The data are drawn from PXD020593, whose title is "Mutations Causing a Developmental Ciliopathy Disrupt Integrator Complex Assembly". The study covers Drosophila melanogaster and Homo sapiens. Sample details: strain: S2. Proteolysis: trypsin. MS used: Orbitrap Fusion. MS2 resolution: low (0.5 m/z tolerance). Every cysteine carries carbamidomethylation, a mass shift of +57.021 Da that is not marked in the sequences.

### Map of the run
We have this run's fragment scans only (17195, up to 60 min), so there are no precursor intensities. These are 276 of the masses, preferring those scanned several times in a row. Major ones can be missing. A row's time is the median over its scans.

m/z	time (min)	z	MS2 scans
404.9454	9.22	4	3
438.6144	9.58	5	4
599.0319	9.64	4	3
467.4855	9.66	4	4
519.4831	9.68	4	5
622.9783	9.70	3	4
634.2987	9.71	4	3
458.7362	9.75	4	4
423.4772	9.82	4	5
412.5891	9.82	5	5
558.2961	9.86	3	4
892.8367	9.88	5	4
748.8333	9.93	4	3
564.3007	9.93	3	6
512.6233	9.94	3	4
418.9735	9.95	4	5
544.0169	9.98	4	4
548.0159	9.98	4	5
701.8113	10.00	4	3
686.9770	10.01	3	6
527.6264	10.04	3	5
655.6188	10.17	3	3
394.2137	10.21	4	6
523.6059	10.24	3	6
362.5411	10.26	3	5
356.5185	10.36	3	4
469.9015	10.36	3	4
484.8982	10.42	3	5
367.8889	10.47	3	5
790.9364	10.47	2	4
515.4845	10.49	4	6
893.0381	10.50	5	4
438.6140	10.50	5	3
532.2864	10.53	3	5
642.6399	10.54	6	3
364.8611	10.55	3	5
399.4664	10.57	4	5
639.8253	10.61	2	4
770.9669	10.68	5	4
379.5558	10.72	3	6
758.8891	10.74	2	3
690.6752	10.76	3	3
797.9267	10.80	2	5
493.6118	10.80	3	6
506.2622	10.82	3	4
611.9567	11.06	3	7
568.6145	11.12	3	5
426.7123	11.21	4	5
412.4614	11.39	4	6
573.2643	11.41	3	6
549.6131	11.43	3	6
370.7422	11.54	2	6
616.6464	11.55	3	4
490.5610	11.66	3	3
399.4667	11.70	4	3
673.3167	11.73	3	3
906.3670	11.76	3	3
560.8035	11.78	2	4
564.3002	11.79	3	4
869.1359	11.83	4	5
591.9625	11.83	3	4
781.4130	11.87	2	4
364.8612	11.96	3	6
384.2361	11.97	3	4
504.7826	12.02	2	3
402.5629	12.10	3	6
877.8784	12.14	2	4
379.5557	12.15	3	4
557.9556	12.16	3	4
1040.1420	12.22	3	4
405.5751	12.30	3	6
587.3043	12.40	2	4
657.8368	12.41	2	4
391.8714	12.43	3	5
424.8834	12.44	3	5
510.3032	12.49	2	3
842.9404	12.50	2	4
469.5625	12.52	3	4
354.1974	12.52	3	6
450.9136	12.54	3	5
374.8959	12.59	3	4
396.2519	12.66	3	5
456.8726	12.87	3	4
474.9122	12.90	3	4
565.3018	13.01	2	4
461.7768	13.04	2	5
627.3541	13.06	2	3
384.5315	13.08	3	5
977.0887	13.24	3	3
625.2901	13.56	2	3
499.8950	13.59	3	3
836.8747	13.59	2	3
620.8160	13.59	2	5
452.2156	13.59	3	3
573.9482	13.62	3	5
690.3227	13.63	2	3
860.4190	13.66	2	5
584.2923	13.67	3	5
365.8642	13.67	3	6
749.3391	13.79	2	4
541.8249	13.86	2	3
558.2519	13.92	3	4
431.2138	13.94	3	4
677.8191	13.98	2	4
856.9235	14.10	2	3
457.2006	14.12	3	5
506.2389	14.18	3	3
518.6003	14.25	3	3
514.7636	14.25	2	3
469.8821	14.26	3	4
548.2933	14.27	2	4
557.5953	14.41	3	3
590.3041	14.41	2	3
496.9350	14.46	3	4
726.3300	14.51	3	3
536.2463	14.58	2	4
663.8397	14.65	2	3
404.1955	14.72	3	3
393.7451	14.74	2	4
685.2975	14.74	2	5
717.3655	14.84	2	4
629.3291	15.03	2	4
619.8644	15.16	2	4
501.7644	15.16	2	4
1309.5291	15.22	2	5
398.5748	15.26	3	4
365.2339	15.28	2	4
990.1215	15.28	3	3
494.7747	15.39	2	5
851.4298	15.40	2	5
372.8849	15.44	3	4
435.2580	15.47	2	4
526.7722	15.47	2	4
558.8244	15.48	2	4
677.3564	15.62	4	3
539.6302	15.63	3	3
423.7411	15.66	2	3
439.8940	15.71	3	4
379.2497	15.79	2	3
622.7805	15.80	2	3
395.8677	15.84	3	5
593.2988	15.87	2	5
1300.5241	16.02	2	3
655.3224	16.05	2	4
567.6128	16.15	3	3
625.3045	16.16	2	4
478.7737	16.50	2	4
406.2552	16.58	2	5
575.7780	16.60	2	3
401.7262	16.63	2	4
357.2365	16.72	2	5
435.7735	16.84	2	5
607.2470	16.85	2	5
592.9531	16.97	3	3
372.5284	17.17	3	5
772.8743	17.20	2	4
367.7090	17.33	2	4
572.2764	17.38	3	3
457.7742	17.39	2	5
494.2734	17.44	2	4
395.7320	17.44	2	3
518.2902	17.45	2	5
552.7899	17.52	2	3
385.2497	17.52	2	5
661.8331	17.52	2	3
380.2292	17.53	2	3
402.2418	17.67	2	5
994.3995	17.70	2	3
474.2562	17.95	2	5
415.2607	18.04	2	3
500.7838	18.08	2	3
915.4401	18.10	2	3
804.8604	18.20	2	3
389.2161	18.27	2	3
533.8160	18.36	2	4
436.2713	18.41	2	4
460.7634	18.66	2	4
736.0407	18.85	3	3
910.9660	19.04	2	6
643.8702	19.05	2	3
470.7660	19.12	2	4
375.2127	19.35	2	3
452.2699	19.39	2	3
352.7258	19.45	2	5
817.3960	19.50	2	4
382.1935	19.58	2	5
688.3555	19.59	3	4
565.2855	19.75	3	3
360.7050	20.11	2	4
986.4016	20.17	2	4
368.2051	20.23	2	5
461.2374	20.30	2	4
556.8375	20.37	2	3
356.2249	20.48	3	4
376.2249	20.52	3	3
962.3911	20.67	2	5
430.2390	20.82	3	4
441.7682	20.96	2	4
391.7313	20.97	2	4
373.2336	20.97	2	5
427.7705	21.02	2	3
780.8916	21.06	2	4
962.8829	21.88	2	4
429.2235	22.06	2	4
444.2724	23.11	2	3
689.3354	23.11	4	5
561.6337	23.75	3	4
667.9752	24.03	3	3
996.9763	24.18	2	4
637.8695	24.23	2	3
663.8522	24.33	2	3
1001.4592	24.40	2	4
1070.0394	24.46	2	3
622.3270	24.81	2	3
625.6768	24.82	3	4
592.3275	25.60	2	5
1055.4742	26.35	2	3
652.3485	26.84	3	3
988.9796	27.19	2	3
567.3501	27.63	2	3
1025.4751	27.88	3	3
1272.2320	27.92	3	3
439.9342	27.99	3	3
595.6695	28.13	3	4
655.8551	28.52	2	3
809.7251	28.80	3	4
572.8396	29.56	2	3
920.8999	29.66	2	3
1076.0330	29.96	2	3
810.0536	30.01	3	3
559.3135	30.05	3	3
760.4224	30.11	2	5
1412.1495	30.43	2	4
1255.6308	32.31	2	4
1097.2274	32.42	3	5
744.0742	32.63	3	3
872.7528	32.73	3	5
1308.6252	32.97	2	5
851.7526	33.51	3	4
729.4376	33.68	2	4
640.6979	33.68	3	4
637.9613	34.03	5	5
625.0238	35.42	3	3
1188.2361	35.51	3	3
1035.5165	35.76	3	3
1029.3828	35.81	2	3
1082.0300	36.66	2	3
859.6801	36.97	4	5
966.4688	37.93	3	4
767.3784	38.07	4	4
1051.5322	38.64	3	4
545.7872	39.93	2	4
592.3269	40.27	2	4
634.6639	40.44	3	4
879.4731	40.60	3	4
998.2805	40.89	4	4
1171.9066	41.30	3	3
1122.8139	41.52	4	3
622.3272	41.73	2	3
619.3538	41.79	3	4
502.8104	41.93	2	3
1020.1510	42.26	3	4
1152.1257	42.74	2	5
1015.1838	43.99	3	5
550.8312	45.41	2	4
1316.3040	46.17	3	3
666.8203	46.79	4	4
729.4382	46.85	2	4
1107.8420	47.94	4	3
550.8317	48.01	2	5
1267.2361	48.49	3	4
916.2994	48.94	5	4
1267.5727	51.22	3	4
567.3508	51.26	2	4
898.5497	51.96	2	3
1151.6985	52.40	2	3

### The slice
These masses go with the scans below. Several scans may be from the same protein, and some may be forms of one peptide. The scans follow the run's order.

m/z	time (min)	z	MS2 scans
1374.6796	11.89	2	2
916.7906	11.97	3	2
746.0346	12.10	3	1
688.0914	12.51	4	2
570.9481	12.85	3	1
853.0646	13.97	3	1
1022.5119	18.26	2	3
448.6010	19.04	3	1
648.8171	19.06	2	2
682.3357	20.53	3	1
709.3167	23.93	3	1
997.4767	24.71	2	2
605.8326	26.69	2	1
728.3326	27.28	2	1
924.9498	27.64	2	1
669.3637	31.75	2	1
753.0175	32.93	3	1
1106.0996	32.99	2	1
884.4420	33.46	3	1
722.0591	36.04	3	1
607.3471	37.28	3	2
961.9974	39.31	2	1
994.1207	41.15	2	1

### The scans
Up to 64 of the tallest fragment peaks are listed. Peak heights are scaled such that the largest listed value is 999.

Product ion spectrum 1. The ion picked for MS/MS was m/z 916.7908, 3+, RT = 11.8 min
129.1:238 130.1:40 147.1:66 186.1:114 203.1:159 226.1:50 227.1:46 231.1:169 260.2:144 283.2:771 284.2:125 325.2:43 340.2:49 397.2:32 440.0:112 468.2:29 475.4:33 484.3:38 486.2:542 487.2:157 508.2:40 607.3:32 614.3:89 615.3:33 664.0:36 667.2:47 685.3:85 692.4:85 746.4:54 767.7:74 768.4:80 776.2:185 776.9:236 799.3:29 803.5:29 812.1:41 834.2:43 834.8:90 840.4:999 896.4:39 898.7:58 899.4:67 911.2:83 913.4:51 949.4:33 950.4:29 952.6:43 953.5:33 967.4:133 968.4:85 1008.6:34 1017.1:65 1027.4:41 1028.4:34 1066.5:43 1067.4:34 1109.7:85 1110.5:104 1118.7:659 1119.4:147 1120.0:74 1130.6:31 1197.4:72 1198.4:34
Likeliest peptide: TEPGKPGAVDSSAPAGGNQNNNAKPEIK [0.99]
Peak assignments: 129.1 is y1-H2O; 147.1 is y1; 203.1 is a2; 231.1 is b2; 260.2 is y2; 468.2 is y4-H2O; 486.2 is y4; 487.2 is y4 13C; 614.3 is y5; 615.3 is y5 13C; 664.0 is y12(2+); 667.2 is b7; 685.3 is y6; 692.4 is y13(2+); 776.2 is y15(2+); 799.3 is y7; 812.1 is y16(2+); 840.4 is y26(3+); 896.4 is y8-NH3; 911.2 is precursor-H2O(3+); 913.4 is y8; 952.6 is b10; 953.5 is b10 13C; 1027.4 is y9; 1028.4 is y9 13C; 1118.7 is y23(2+); 1197.4 is b13; 1198.4 is b13 13C

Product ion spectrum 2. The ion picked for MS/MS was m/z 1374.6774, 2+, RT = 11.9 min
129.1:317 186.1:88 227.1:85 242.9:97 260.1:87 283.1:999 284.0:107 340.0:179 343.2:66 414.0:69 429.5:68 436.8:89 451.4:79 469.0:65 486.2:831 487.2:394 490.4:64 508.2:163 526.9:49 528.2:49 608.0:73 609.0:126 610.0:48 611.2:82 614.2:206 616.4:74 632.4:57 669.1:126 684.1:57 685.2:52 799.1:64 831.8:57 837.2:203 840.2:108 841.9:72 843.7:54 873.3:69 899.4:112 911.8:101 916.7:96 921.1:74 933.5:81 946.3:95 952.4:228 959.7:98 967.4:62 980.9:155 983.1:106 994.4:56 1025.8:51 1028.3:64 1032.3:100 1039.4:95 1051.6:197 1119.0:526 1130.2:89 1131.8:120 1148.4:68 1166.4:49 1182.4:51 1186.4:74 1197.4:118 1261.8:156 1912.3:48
Same neutral mass as scan 1, at another charge and at about the same time. Shared peaks include scan 1's b10, b13, y2, y4, y5, y6 and y23(2+).
Likeliest peptide: TEPGKPGAVDSSAPAGGNQNNNAKPEIK [0.90]
Peak assignments: 129.1 is y1-H2O; 260.1 is y2; 469.0 is y4-NH3; 486.2 is y4; 614.2 is y5; 685.2 is y6; 837.2 is b9; 899.4 is y18(2+); 952.4 is b10; 1032.3 is b22(2+) or y21-H2O(2+); 1039.4 is b11; 1119.0 is y23(2+); 1182.4 is y24(2+); 1197.4 is b13

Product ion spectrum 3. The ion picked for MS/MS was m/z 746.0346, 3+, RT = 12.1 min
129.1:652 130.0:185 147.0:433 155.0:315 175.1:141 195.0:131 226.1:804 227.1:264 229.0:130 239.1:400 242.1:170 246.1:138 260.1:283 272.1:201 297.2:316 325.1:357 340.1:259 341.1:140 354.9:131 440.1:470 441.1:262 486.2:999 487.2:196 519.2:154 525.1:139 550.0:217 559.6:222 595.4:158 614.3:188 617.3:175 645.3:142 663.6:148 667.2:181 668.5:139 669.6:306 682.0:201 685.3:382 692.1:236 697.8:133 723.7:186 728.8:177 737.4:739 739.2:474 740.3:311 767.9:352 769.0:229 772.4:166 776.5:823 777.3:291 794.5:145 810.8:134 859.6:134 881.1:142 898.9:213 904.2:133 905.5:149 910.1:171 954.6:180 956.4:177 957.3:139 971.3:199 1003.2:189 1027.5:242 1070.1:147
Relative to scan 2, the neutral mass is about 512.26 Da lighter. Recurring here: scan 2's y2, y4, y5 and y18(2+). Shifted by that mass: scan 2's b9 to 325.1 (b4 here), b10 to 440.1 (b5 here).
Likeliest peptide: PGAVDSSAPAGGNQNNNAKPEIK [0.98]
Peak assignments: 147.0 is y1; 155.0 is b2; 226.1 is b3; 260.1 is y2; 325.1 is b4; 440.1 is b5; 486.2 is y4; 487.2 is y4 13C; 614.3 is y5; 667.2 is b8-H2O; 685.3 is b8 or y6; 776.5 is y15(2+) or b17(2+); 898.9 is y18(2+); 956.4 is y19(2+); 1027.5 is y9; 1070.1 is y22(2+)

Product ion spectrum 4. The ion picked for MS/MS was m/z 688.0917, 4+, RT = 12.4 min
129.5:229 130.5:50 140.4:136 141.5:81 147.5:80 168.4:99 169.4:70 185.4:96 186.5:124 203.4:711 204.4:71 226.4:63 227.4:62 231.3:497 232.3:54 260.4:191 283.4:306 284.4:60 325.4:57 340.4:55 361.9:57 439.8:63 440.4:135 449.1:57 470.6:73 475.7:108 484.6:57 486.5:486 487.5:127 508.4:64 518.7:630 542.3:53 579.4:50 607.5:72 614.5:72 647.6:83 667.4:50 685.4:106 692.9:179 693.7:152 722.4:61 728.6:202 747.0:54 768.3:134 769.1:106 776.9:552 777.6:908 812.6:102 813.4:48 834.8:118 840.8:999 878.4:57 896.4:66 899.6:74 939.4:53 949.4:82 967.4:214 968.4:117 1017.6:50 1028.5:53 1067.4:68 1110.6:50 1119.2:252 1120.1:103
Likeliest peptide: TEPGKPGAVDSSAPAGGNQN[+0.9840]NNAKPEIK [0.30]; alternatively TEPGKPGAVDSSAPAGGNQNNN[+0.9840]AKPEIK [0.30]; alternatively TEPGKPGAVDSSAPAGGNQNN[+0.9840]NAKPEIK [0.20]; alternatively TEPGKPGAVDSSAPAGGN[+0.9840]QNNNAKPEIK [0.10]
Peak assignments (first sequence): 147.5 is y1; 203.4 is a2; 231.3 is b2; 260.4 is y2; 486.5 is y4; 487.5 is y4 13C; 518.7 is y15(3+); 542.3 is y16(3+); 614.5 is y5; 667.4 is b7; 685.4 is y6; 728.6 is y14(2+); 776.9 is y15(2+); 812.6 is y16(2+); 840.8 is y26(3+); 899.6 is y18(2+); 967.4 is b21-H2O(2+); 1119.2 is y23(2+)

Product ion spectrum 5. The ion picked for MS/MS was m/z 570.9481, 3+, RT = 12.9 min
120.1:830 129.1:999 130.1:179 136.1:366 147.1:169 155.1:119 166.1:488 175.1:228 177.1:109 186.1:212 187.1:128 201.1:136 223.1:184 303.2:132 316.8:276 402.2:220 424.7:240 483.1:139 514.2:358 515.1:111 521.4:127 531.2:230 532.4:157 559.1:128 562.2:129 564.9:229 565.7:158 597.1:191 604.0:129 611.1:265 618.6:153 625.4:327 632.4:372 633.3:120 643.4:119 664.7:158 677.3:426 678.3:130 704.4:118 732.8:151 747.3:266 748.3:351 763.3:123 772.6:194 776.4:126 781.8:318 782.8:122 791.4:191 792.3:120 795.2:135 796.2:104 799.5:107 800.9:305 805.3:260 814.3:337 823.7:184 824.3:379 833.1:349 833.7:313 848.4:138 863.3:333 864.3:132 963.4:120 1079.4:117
Likeliest peptide: DRELYADTDTEVKR [0.99]
Peak assignments: 136.1 is Y immonium; 175.1 is y1; 201.1 is b3(2+); 303.2 is y2; 316.8 is y5(2+); 402.2 is y3; 424.7 is y7(2+); 514.2 is b4; 515.1 is b4 13C; 531.2 is y4 or b9-H2O(2+); 564.9 is precursor-H2O(3+); 632.4 is y5; 633.3 is y5 13C; 677.3 is b5; 678.3 is b5 13C; 747.3 is y6; 748.3 is b6; 848.4 is y7; 863.3 is b7; 864.3 is b7 13C; 963.4 is y8; 1079.4 is b9

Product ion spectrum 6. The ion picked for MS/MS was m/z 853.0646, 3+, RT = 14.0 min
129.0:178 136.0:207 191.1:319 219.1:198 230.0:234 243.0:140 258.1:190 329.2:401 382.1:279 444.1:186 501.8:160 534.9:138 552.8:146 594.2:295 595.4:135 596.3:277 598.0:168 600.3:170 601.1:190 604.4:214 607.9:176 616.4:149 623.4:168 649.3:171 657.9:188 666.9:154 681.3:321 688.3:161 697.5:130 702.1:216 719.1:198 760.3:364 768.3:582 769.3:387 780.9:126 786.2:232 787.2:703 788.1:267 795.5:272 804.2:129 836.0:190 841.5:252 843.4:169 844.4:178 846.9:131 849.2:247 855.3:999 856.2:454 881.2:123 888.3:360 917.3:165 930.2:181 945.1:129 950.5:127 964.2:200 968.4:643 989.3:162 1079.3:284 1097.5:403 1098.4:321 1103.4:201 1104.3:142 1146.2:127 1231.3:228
Likeliest peptide: ADTRDEVTTNQTQEISSSSSSSVK [0.99]
Peak assignments: 129.0 is y1-H2O; 444.1 is b4; 594.2 is y6; 616.4 is b11(2+); 657.9 is b12-H2O(2+); 666.9 is b12(2+); 681.3 is y7; 688.3 is b6; 768.3 is y8; 787.2 is b7; 788.1 is b7 13C; 795.5 is b14(2+); 855.3 is y9; 856.2 is y9 13C; 888.3 is b8; 968.4 is y10; 989.3 is b9; 1097.5 is y11; 1098.4 is y11 13C; 1103.4 is b10; 1104.3 is b10 13C; 1231.3 is b11

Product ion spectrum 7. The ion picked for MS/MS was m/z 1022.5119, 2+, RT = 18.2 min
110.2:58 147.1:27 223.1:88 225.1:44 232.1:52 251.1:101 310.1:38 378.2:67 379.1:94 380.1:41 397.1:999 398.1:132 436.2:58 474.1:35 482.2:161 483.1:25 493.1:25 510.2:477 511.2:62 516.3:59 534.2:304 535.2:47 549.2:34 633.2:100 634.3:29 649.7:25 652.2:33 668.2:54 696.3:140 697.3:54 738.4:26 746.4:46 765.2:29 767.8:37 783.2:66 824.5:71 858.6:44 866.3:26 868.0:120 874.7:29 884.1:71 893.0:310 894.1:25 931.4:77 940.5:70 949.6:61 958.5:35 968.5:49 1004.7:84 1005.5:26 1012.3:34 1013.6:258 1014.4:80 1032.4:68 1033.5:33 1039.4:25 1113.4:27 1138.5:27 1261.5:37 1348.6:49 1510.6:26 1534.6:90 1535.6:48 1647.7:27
Likeliest peptide: CVHIWSTQTGQLVHSYK [0.90]; alternatively CVHIWSTQTGQLVSHYK [0.10]
Peak assignments (first sequence): 147.1 is y1; 232.1 is a2; 310.1 is y2; 379.1 is y3-H2O or b3-H2O; 397.1 is y3 or b3; 482.2 is a4; 493.1 is b4-NH3; 510.2 is b4; 511.2 is b4 13C; 534.2 is y4; 535.2 is y4 13C; 633.2 is y5; 634.3 is y5 13C; 649.7 is b11(2+); 668.2 is a5; 696.3 is b5; 697.3 is b5 13C; 746.4 is y6; 765.2 is b6-H2O; 767.8 is y13(2+); 783.2 is b6; 866.3 is b7-H2O; 868.0 is b15(2+); 893.0 is y15(2+); 931.4 is y8; 1012.3 is b8; 1013.6 is precursor-H2O(2+); 1032.4 is y9; 1033.5 is y9 13C; 1113.4 is b9; 1261.5 is y11; 1348.6 is y12; 1510.6 is b13; 1534.6 is y13; 1535.6 is y13 13C

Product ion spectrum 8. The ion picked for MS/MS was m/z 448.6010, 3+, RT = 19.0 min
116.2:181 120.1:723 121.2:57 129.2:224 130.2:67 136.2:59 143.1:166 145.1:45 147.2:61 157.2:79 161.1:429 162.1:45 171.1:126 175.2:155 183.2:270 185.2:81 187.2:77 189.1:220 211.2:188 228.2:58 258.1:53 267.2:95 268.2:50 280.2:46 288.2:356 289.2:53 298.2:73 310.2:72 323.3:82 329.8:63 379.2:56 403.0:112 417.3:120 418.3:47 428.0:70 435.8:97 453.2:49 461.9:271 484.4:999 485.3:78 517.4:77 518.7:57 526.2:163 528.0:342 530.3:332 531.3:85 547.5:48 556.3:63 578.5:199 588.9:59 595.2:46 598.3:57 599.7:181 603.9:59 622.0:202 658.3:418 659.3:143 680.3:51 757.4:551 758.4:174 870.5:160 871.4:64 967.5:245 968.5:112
Likeliest peptide: AIIQTSVITELR [0.50]
Peak assignments: 175.2 is y1; 185.2 is b2; 280.2 is b3-H2O; 288.2 is y2; 298.2 is b3; 417.3 is y3; 418.3 is y3 13C

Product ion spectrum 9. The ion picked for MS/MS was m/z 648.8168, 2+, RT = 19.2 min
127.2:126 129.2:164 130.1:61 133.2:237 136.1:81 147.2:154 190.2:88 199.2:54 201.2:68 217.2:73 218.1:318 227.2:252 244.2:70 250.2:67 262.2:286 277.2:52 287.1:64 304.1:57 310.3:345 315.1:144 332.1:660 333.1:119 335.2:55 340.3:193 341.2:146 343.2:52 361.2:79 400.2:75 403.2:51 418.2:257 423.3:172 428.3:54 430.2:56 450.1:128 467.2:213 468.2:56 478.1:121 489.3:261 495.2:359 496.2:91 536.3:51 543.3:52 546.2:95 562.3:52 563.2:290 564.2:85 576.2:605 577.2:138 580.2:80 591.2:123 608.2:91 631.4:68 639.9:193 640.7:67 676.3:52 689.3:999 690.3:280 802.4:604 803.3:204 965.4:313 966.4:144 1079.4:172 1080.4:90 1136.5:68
Likeliest peptide: CGNYILSAGVDK [0.99]
Peak assignments: 129.2 is y1-H2O; 133.2 is a1; 136.1 is Y immonium; 147.2 is y1; 190.2 is a2; 218.1 is b2; 244.2 is y2-H2O; 262.2 is y2; 304.1 is a3; 315.1 is b3-NH3; 332.1 is b3; 343.2 is y3-H2O; 361.2 is y3; 400.2 is y4-H2O; 418.2 is y4; 467.2 is a4; 478.1 is b4-NH3; 489.3 is y5; 495.2 is b4; 496.2 is b4 13C; 576.2 is y6; 577.2 is y6 13C; 580.2 is a5; 591.2 is b5-NH3; 608.2 is b5; 639.9 is precursor-H2O(2+); 689.3 is y7; 690.3 is y7 13C; 802.4 is y8; 803.3 is y8 13C; 965.4 is y9; 966.4 is y9 13C; 1079.4 is y10; 1080.4 is y10 13C; 1136.5 is y11

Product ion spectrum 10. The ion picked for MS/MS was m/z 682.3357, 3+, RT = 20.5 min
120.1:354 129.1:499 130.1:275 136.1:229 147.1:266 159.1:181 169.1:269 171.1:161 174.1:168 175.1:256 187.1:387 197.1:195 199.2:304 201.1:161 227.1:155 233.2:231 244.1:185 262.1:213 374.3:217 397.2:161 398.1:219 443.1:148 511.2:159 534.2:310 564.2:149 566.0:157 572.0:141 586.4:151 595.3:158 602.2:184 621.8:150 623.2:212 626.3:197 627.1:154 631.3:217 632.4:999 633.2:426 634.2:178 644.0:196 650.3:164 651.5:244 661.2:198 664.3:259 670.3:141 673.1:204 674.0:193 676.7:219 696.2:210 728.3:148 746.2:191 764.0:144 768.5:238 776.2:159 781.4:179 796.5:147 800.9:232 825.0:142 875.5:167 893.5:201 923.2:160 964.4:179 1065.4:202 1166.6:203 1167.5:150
Likeliest peptide: CVHIWSTQTGQ[+0.9840]LVHSYK [0.35]; alternatively CVHIWSTQ[+0.9840]TGQLVHSYK [0.10]
Peak assignments (first sequence): 129.1 is y1-H2O; 136.1 is Y immonium; 147.1 is y1; 159.1 is W immonium; 199.2 is b3(2+) or y3(2+); 397.2 is y3 or b3; 534.2 is y4; 650.3 is b11(2+); 696.2 is b5; 728.3 is y6-H2O; 746.2 is y6; 768.5 is y13(2+); 825.0 is y14(2+) or b14(2+); 875.5 is y7; 893.5 is y15(2+)

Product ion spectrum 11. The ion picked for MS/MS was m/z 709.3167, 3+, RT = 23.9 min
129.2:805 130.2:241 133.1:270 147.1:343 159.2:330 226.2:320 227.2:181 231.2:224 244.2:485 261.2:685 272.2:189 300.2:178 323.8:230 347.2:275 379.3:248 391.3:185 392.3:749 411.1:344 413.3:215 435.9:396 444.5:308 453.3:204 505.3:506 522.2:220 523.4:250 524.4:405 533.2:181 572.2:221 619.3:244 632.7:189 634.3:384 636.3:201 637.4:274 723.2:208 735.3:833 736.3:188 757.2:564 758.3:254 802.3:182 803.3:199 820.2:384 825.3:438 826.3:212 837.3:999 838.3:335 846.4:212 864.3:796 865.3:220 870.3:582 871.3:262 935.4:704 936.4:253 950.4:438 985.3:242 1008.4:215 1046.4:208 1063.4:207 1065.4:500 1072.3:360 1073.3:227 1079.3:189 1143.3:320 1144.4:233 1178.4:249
Likeliest peptide: WCPQGQLLASCSDDM[+15.9949]TLK [0.99]
Peak assignments: 147.1 is y1; 159.2 is W immonium; 347.2 is b2; 379.3 is b6(2+); 413.3 is y7(2+); 572.2 is b4 or y10(2+); 757.2 is b6; 758.3 is b6 13C; 825.3 is y7; 826.3 is y7 13C; 870.3 is b7; 871.3 is b7 13C; 985.3 is y8; 1072.3 is y9; 1073.3 is y9 13C; 1143.3 is y10; 1144.4 is y10 13C

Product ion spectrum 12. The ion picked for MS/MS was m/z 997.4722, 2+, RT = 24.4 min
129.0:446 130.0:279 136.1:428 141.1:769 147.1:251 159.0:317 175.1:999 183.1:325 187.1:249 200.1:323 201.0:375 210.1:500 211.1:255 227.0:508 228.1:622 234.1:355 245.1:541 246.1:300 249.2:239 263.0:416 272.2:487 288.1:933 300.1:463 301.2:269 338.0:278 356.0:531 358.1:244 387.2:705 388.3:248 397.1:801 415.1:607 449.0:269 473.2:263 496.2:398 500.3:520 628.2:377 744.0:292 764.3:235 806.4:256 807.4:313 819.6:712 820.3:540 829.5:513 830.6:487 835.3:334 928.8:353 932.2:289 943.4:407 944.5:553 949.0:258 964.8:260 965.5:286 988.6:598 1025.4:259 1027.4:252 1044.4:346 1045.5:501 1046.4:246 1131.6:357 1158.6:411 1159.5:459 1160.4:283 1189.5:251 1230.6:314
Likeliest peptide: IWDM[+15.9949]SDANTN[+0.9840]SNQLVLR [0.40]; alternatively IWDM[+15.9949]SDANTNSN[+0.9840]QLVLR [0.35]; alternatively IWDM[+15.9949]SDAN[+0.9840]TNSNQLVLR [0.10]; alternatively IWDM[+15.9949]SDANTNSNQLVLR as its M+1 isotope [0.05]
Peak assignments (first sequence): 159.0 is W immonium; 175.1 is y1; 272.2 is a2; 288.1 is y2; 300.1 is b2; 387.2 is y3; 388.3 is y3 13C; 397.1 is b3-H2O; 415.1 is b3; 500.3 is y4; 628.2 is y5; 764.3 is b6; 829.5 is y7; 835.3 is b7; 944.5 is y8; 988.6 is precursor-H2O(2+); 1027.4 is y9-H2O; 1045.5 is y9; 1046.4 is y9 13C; 1159.5 is y10; 1160.4 is y10 13C; 1230.6 is y11

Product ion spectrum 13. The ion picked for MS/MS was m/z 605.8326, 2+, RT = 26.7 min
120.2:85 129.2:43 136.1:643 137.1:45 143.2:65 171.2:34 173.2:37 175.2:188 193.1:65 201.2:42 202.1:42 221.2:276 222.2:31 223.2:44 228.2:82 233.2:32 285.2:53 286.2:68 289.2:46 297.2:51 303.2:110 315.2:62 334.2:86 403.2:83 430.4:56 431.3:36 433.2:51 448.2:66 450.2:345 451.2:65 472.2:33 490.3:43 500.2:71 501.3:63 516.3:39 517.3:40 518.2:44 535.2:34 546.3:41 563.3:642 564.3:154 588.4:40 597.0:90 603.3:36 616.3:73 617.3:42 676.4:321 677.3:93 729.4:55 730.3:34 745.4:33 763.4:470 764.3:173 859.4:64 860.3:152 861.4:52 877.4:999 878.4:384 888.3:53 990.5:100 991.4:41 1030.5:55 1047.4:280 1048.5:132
Likeliest peptide: YGINSILFQR [0.99]
Peak assignments: 120.2 is F immonium; 175.2 is y1; 193.1 is a2; 221.2 is b2; 285.2 is y2-H2O; 286.2 is y2-NH3; 303.2 is y2; 334.2 is b3; 433.2 is y3-NH3; 448.2 is b4; 450.2 is y3; 451.2 is y3 13C; 517.3 is b5-H2O; 518.2 is b5-NH3; 535.2 is b5; 546.3 is y4-NH3; 563.3 is y4; 564.3 is y4 13C; 597.0 is precursor-H2O(2+); 676.4 is y5; 677.3 is y5 13C; 745.4 is y6-H2O; 763.4 is y6; 764.3 is y6 13C; 859.4 is y7-H2O; 860.3 is y7-NH3; 861.4 is y7-NH3 13C; 877.4 is y7; 878.4 is y7 13C; 990.5 is y8; 991.4 is y8 13C; 1030.5 is y9-NH3; 1047.4 is y9; 1048.5 is y9 13C

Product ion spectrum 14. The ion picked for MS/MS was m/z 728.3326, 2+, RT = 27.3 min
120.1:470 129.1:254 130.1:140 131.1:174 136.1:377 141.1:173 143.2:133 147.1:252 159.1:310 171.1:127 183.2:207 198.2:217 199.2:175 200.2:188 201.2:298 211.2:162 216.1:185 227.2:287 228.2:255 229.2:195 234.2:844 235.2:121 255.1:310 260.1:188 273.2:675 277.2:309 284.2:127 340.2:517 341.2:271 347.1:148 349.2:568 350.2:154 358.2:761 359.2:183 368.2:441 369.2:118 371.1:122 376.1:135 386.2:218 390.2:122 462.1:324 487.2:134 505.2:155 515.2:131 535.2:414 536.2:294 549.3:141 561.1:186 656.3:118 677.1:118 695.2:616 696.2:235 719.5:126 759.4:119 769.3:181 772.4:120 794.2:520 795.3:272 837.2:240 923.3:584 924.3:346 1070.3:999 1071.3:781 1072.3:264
Likeliest peptide: GTGGIFEVCWN[+0.9840]SK [0.98]
Peak assignments: 120.1 is F immonium; 129.1 is y1-H2O; 131.1 is a2; 141.1 is b2-H2O; 147.1 is y1; 198.2 is b3-H2O; 216.1 is b3; 234.2 is y2; 255.1 is b4-H2O; 273.2 is b4; 349.2 is y3; 350.2 is y3 13C; 358.2 is a5; 368.2 is b5-H2O; 369.2 is b5-H2O 13C; 386.2 is b5; 462.1 is y7(2+); 515.2 is b6-H2O; 535.2 is y4; 695.2 is y5; 696.2 is y5 13C; 719.5 is precursor-H2O(2+); 794.2 is y6; 795.3 is y6 13C; 923.3 is y7; 924.3 is y7 13C; 1070.3 is y8; 1071.3 is y8 13C

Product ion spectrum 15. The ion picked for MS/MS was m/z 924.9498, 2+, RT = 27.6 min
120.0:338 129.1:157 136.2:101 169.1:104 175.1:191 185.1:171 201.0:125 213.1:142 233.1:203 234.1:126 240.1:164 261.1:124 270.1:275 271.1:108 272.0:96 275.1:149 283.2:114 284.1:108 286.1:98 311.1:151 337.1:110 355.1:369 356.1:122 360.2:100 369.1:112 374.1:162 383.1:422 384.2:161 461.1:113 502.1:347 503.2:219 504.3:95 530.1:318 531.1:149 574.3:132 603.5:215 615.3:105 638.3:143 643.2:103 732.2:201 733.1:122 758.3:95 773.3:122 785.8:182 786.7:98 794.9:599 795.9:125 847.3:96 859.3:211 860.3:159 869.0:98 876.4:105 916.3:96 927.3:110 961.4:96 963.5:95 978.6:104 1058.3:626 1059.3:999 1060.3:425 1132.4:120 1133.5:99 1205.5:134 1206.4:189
Likeliest peptide: EQAEATSCLTALNVWR [0.90]
Peak assignments: 175.1 is y1; 240.1 is b2-H2O; 311.1 is b3-H2O; 574.3 is y4; 758.3 is y6; 859.3 is y7 or b8-H2O; 1132.4 is y9; 1133.5 is y9 13C

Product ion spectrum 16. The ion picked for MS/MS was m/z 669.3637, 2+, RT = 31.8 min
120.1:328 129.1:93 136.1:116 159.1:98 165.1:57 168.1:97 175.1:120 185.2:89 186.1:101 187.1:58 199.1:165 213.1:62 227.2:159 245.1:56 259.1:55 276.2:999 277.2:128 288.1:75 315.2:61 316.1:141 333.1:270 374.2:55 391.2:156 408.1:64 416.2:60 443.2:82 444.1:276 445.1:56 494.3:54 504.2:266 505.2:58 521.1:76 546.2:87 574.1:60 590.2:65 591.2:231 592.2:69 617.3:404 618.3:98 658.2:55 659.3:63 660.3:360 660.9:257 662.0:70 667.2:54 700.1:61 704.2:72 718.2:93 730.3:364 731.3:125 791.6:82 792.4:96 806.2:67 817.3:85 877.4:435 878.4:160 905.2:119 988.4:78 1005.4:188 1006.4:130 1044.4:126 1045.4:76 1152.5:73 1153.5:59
Likeliest peptide: QGFQFLLLDTR [0.99]
Peak assignments: 120.1 is F immonium; 168.1 is b2-H2O; 175.1 is y1; 186.1 is b2; 259.1 is y2-NH3; 276.2 is y2; 315.2 is b3-H2O; 316.1 is b3-NH3; 333.1 is b3; 374.2 is y3-NH3; 391.2 is y3; 443.2 is b4-H2O; 444.1 is b4-NH3; 445.1 is b4-NH3 13C; 494.3 is y8-H2O(2+); 504.2 is y4; 505.2 is y4 13C; 590.2 is b5-H2O; 591.2 is b5-NH3; 592.2 is b5-NH3 13C; 617.3 is y5; 618.3 is y5 13C; 660.3 is precursor-H2O(2+); 704.2 is b6-NH3; 730.3 is y6; 731.3 is y6 13C; 817.3 is b7-NH3; 877.4 is y7; 878.4 is y7 13C; 1005.4 is y8; 1006.4 is y8 13C; 1044.4 is b9-H2O; 1152.5 is y9; 1153.5 is y9 13C

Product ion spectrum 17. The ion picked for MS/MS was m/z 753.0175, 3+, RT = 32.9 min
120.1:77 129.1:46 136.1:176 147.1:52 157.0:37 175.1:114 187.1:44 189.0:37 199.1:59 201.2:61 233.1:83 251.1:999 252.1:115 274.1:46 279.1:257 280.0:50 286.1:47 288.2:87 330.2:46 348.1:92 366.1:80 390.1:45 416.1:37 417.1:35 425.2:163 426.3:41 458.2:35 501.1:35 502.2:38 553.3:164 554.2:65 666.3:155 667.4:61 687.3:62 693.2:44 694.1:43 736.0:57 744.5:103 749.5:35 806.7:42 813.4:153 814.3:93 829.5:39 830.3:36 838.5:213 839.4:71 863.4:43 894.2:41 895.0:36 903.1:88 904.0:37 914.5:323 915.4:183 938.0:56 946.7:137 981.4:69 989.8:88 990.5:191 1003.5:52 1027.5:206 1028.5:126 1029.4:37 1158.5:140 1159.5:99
Likeliest peptide: DYSSEGMNSQMLTFLQHLR [0.99]
Peak assignments: 120.1 is F immonium; 136.1 is Y immonium; 157.0 is y1-H2O; 175.1 is y1; 251.1 is a2; 279.1 is b2; 288.2 is y2; 348.1 is b3-H2O; 366.1 is b3; 425.2 is y3; 426.3 is y3 13C; 553.3 is y4; 554.2 is y4 13C; 666.3 is y5; 667.4 is y5 13C; 687.3 is y11(2+); 744.5 is y12(2+); 813.4 is y6; 814.3 is y6 13C; 838.5 is y14(2+); 903.1 is y15(2+); 914.5 is y7; 915.4 is y7 13C; 946.7 is y16(2+); 989.8 is y17(2+); 1027.5 is y8; 1028.5 is y8 13C; 1158.5 is y9; 1159.5 is y9 13C

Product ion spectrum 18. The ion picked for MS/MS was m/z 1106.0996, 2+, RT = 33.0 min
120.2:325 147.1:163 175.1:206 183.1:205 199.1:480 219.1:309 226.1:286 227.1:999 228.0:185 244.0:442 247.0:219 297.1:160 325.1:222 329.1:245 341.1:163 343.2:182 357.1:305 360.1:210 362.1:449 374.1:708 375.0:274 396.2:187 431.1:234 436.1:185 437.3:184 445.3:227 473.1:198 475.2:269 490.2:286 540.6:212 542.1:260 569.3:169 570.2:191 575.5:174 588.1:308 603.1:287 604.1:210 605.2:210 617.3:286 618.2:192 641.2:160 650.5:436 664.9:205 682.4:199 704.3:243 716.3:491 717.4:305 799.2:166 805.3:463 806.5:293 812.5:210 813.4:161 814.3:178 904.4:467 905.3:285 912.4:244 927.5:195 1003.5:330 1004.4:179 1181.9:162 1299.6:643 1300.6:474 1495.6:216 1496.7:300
Likeliest peptide: ILFVDQPVPQAVVTSWGAQR [0.95]
Peak assignments: 120.2 is F immonium; 175.1 is y1; 199.1 is a2; 227.1 is b2; 374.1 is y3 or b3; 431.1 is y4; 445.3 is a4; 473.1 is b4; 570.2 is b5-H2O; 588.1 is b5; 617.3 is y5; 650.5 is y12(2+); 704.3 is y6; 716.3 is b6; 805.3 is y7; 806.5 is y7 13C; 812.5 is y15(2+); 813.4 is b7; 904.4 is y8; 905.3 is y8 13C; 912.4 is b8; 1003.5 is y9; 1004.4 is y9 13C; 1299.6 is y12; 1300.6 is y12 13C; 1495.6 is y14

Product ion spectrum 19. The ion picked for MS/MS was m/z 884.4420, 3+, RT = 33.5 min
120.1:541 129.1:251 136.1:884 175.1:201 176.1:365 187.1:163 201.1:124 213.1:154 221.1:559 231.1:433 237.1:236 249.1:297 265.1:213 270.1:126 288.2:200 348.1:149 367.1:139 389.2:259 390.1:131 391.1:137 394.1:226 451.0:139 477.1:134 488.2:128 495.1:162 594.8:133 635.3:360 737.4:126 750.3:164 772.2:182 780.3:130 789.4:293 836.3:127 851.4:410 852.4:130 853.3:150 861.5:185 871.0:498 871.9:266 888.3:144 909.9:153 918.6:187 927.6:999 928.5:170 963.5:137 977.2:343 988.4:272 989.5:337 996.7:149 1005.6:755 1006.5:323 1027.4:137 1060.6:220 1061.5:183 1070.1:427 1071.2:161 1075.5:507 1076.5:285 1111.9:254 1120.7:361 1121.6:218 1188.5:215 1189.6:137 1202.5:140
Likeliest peptide: FTYTEGVLYNQFLSHTDFVTLR [0.99]
Peak assignments: 120.1 is F immonium; 136.1 is Y immonium; 175.1 is y1; 221.1 is a2; 231.1 is b2-H2O; 249.1 is b2; 270.1 is y2-H2O; 288.2 is y2; 389.2 is y3; 394.1 is b3-H2O; 488.2 is y4; 495.1 is b4-H2O; 594.8 is y10(2+) or b10(2+); 635.3 is y5; 750.3 is y6; 789.4 is y13(2+); 851.4 is y7; 852.4 is y7 13C; 871.0 is y14(2+); 927.6 is y15(2+); 977.2 is y16(2+); 988.4 is y8; 1005.6 is y17(2+); 1070.1 is y18(2+); 1075.5 is y9; 1076.5 is y9 13C; 1120.7 is y19(2+); 1188.5 is y10; 1189.6 is y10 13C; 1202.5 is y20(2+)

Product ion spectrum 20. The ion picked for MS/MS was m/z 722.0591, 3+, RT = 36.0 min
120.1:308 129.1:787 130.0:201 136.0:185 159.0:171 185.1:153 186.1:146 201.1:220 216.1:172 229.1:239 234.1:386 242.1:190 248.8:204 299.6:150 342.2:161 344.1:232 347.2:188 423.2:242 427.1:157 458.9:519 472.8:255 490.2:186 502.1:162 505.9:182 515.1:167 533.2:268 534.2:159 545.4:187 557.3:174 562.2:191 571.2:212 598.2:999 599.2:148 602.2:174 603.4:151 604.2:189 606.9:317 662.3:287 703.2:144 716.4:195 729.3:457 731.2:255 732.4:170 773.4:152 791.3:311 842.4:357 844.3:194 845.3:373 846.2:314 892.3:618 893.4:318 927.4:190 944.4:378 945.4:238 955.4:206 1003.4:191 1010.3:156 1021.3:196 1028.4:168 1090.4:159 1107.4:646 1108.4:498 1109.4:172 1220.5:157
Likeliest peptide: IKTFLQNVLSQTEEWLSK [0.99]
Peak assignments: 120.1 is F immonium; 129.1 is y1-H2O; 159.0 is W immonium; 216.1 is y2-H2O; 234.1 is y2; 242.1 is b2; 347.2 is y3; 423.2 is b7(2+); 472.8 is b8(2+); 490.2 is b4; 533.2 is y4; 662.3 is y5; 731.2 is b6; 791.3 is y6; 845.3 is b7; 892.3 is y7; 893.4 is y7 13C; 944.4 is b8; 945.4 is b8 13C; 1003.4 is y8-NH3; 1090.4 is y9-NH3; 1107.4 is y9; 1108.4 is y9 13C; 1220.5 is y10

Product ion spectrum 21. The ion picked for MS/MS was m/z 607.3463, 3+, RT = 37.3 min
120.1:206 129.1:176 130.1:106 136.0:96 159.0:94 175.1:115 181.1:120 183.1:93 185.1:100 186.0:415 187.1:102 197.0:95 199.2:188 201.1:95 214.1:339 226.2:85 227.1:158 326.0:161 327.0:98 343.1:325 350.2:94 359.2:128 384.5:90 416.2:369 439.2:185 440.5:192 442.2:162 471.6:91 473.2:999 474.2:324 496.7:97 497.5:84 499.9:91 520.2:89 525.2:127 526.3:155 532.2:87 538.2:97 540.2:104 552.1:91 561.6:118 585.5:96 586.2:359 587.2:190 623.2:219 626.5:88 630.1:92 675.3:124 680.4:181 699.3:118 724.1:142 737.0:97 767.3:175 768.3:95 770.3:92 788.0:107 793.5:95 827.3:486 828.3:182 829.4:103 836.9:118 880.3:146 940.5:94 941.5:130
Likeliest peptide: NVEVPEVIIGAILGPSGR [0.99]
Peak assignments: 175.1 is y1; 186.0 is a2; 197.0 is b2-NH3; 214.1 is b2; 326.0 is b3-NH3; 343.1 is b3; 416.2 is y4; 442.2 is b4; 473.2 is y5; 474.2 is y5 13C; 586.2 is y6; 699.3 is y7; 767.3 is b7; 768.3 is b7 13C; 770.3 is y8; 827.3 is y9; 828.3 is y9 13C; 880.3 is b8; 940.5 is y10

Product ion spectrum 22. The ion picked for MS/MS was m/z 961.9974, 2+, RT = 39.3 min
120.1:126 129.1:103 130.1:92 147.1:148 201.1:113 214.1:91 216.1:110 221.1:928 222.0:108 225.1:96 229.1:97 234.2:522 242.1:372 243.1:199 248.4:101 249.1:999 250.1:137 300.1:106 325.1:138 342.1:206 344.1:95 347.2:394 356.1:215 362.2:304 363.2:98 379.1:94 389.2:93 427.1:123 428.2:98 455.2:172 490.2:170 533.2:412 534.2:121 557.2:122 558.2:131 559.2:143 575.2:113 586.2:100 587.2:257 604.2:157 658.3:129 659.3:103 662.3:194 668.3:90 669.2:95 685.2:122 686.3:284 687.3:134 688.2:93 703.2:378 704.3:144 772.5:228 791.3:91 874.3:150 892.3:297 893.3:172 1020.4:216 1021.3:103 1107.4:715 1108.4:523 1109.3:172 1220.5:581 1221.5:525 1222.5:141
Relative to scan 20, this peptide measures about 241.18 Da lighter. Recurring here: that scan's y2, y3, y4, y5, y6, y7, y9 and y10. Shifted by that mass: that scan's b4 to 249.1 (b2 here), b6 to 490.2 (b4 here), b7 to 604.2 (b5 here), b8 to 703.2 (b6 here).
Likeliest peptide: TFLQNVLSQTEEWLSK [0.99]
Peak assignments: 120.1 is F immonium; 147.1 is y1; 216.1 is y2-H2O; 221.1 is a2; 234.2 is y2; 249.1 is b2; 344.1 is b3-H2O; 347.2 is y3; 362.2 is b3; 363.2 is b3 13C; 490.2 is b4; 533.2 is y4; 534.2 is y4 13C; 586.2 is b5-H2O; 587.2 is b5-NH3; 604.2 is b5; 662.3 is y5; 685.2 is b6-H2O; 686.3 is b6-NH3; 687.3 is b6-NH3 13C; 703.2 is b6; 704.3 is b6 13C; 791.3 is y6; 892.3 is y7; 893.3 is y7 13C; 1020.4 is y8; 1021.3 is y8 13C; 1107.4 is y9; 1108.4 is y9 13C; 1220.5 is y10; 1221.5 is y10 13C

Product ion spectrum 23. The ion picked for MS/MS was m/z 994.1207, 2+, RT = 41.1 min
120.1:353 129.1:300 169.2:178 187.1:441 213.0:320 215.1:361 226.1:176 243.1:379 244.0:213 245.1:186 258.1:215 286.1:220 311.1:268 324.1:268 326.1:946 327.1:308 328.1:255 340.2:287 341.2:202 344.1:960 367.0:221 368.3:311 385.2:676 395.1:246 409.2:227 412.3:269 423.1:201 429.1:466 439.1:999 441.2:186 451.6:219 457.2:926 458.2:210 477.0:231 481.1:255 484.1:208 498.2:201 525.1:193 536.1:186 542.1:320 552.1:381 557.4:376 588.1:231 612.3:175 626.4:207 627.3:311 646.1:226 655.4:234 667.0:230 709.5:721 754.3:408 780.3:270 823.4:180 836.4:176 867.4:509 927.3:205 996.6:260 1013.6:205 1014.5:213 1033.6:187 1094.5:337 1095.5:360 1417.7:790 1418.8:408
Likeliest peptide: LETILPLLVQLQQLPIR [0.99]
Peak assignments: 215.1 is a2; 243.1 is b2; 326.1 is b3-H2O; 344.1 is b3; 367.0 is y3-H2O; 385.2 is y3; 429.1 is a4; 439.1 is b4-H2O; 457.2 is b4; 458.2 is b4 13C; 481.1 is y4-NH3; 498.2 is y4; 552.1 is b5-H2O; 626.4 is y5; 709.5 is y12(2+); 754.3 is y6; 780.3 is b7; 867.4 is y7; 1094.5 is y9; 1417.7 is y12; 1418.8 is y12 13C

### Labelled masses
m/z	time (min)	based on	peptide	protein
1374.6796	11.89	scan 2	TEPGKPGAVDSSAPAGGNQNNNAKPEIK	ebi
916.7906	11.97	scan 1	TEPGKPGAVDSSAPAGGNQNNNAKPEIK	ebi
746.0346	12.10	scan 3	PGAVDSSAPAGGNQNNNAKPEIK	ebi
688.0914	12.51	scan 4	TEPGKPGAVDSSAPAGGNQN[+0.9840]NNAKPEIK (site uncertain)	ebi
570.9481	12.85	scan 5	DRELYADTDTEVKR	NELF-B
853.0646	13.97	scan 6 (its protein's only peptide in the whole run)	ADTRDEVTTNQTQEISSSSSSSVK	bbg (rests on one peptide)
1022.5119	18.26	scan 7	CVHIWSTQTGQLVHSYK	ebi
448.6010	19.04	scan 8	AIIQTSVITELR (only a guess)	-
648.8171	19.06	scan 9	CGNYILSAGVDK	ebi
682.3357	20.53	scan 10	CVHIWSTQTGQ[+0.9840]LVHSYK (only a guess)	ebi, if the peptide is right
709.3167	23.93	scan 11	WCPQGQLLASCSDDM[+15.9949]TLK	ebi
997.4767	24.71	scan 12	IWDM[+15.9949]SDANTN[+0.9840]SNQLVLR (modification uncertain)	ebi
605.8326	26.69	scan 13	YGINSILFQR	mad2
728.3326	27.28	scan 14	GTGGIFEVCWN[+0.9840]SK	ebi
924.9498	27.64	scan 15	EQAEATSCLTALNVWR	mrn
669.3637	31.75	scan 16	QGFQFLLLDTR	mrn
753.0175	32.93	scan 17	DYSSEGMNSQMLTFLQHLR	mrn
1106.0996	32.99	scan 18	ILFVDQPVPQAVVTSWGAQR	mrn
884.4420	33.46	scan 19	FTYTEGVLYNQFLSHTDFVTLR	mrn
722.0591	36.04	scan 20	IKTFLQNVLSQTEEWLSK	mad2
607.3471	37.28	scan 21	NVEVPEVIIGAILGPSGR	ps
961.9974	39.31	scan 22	TFLQNVLSQTEEWLSK	mad2
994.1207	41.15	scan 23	LETILPLLVQLQQLPIR	Kdm5

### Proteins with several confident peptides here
- Scans 1, 2, 3, 4, 7, 9, 11, 12 and 14: 7 peptides of F-box-like/WD repeat-containing protein ebi (ebi, Q95RJ9). These scans cover residues 98-125, 381-397, 462-473, 542-559 and 650-679 of its 700 residues. Scan 10 may belong here too.
- Scans 13, 20 and 22: 3 peptides of Mitotic spindle assembly checkpoint protein MAD2A (mad2, Q9VRQ2). These scans cover residues 26-35 and 61-78 of its 207 residues.
- Scans 15, 16, 17, 18 and 19: 5 peptides of General transcription factor IIH subunit 4 (mrn, Q9VUR1). These scans cover residues 78-97, 101-116, 222-232, 271-289 and 437-458 of its 499 residues.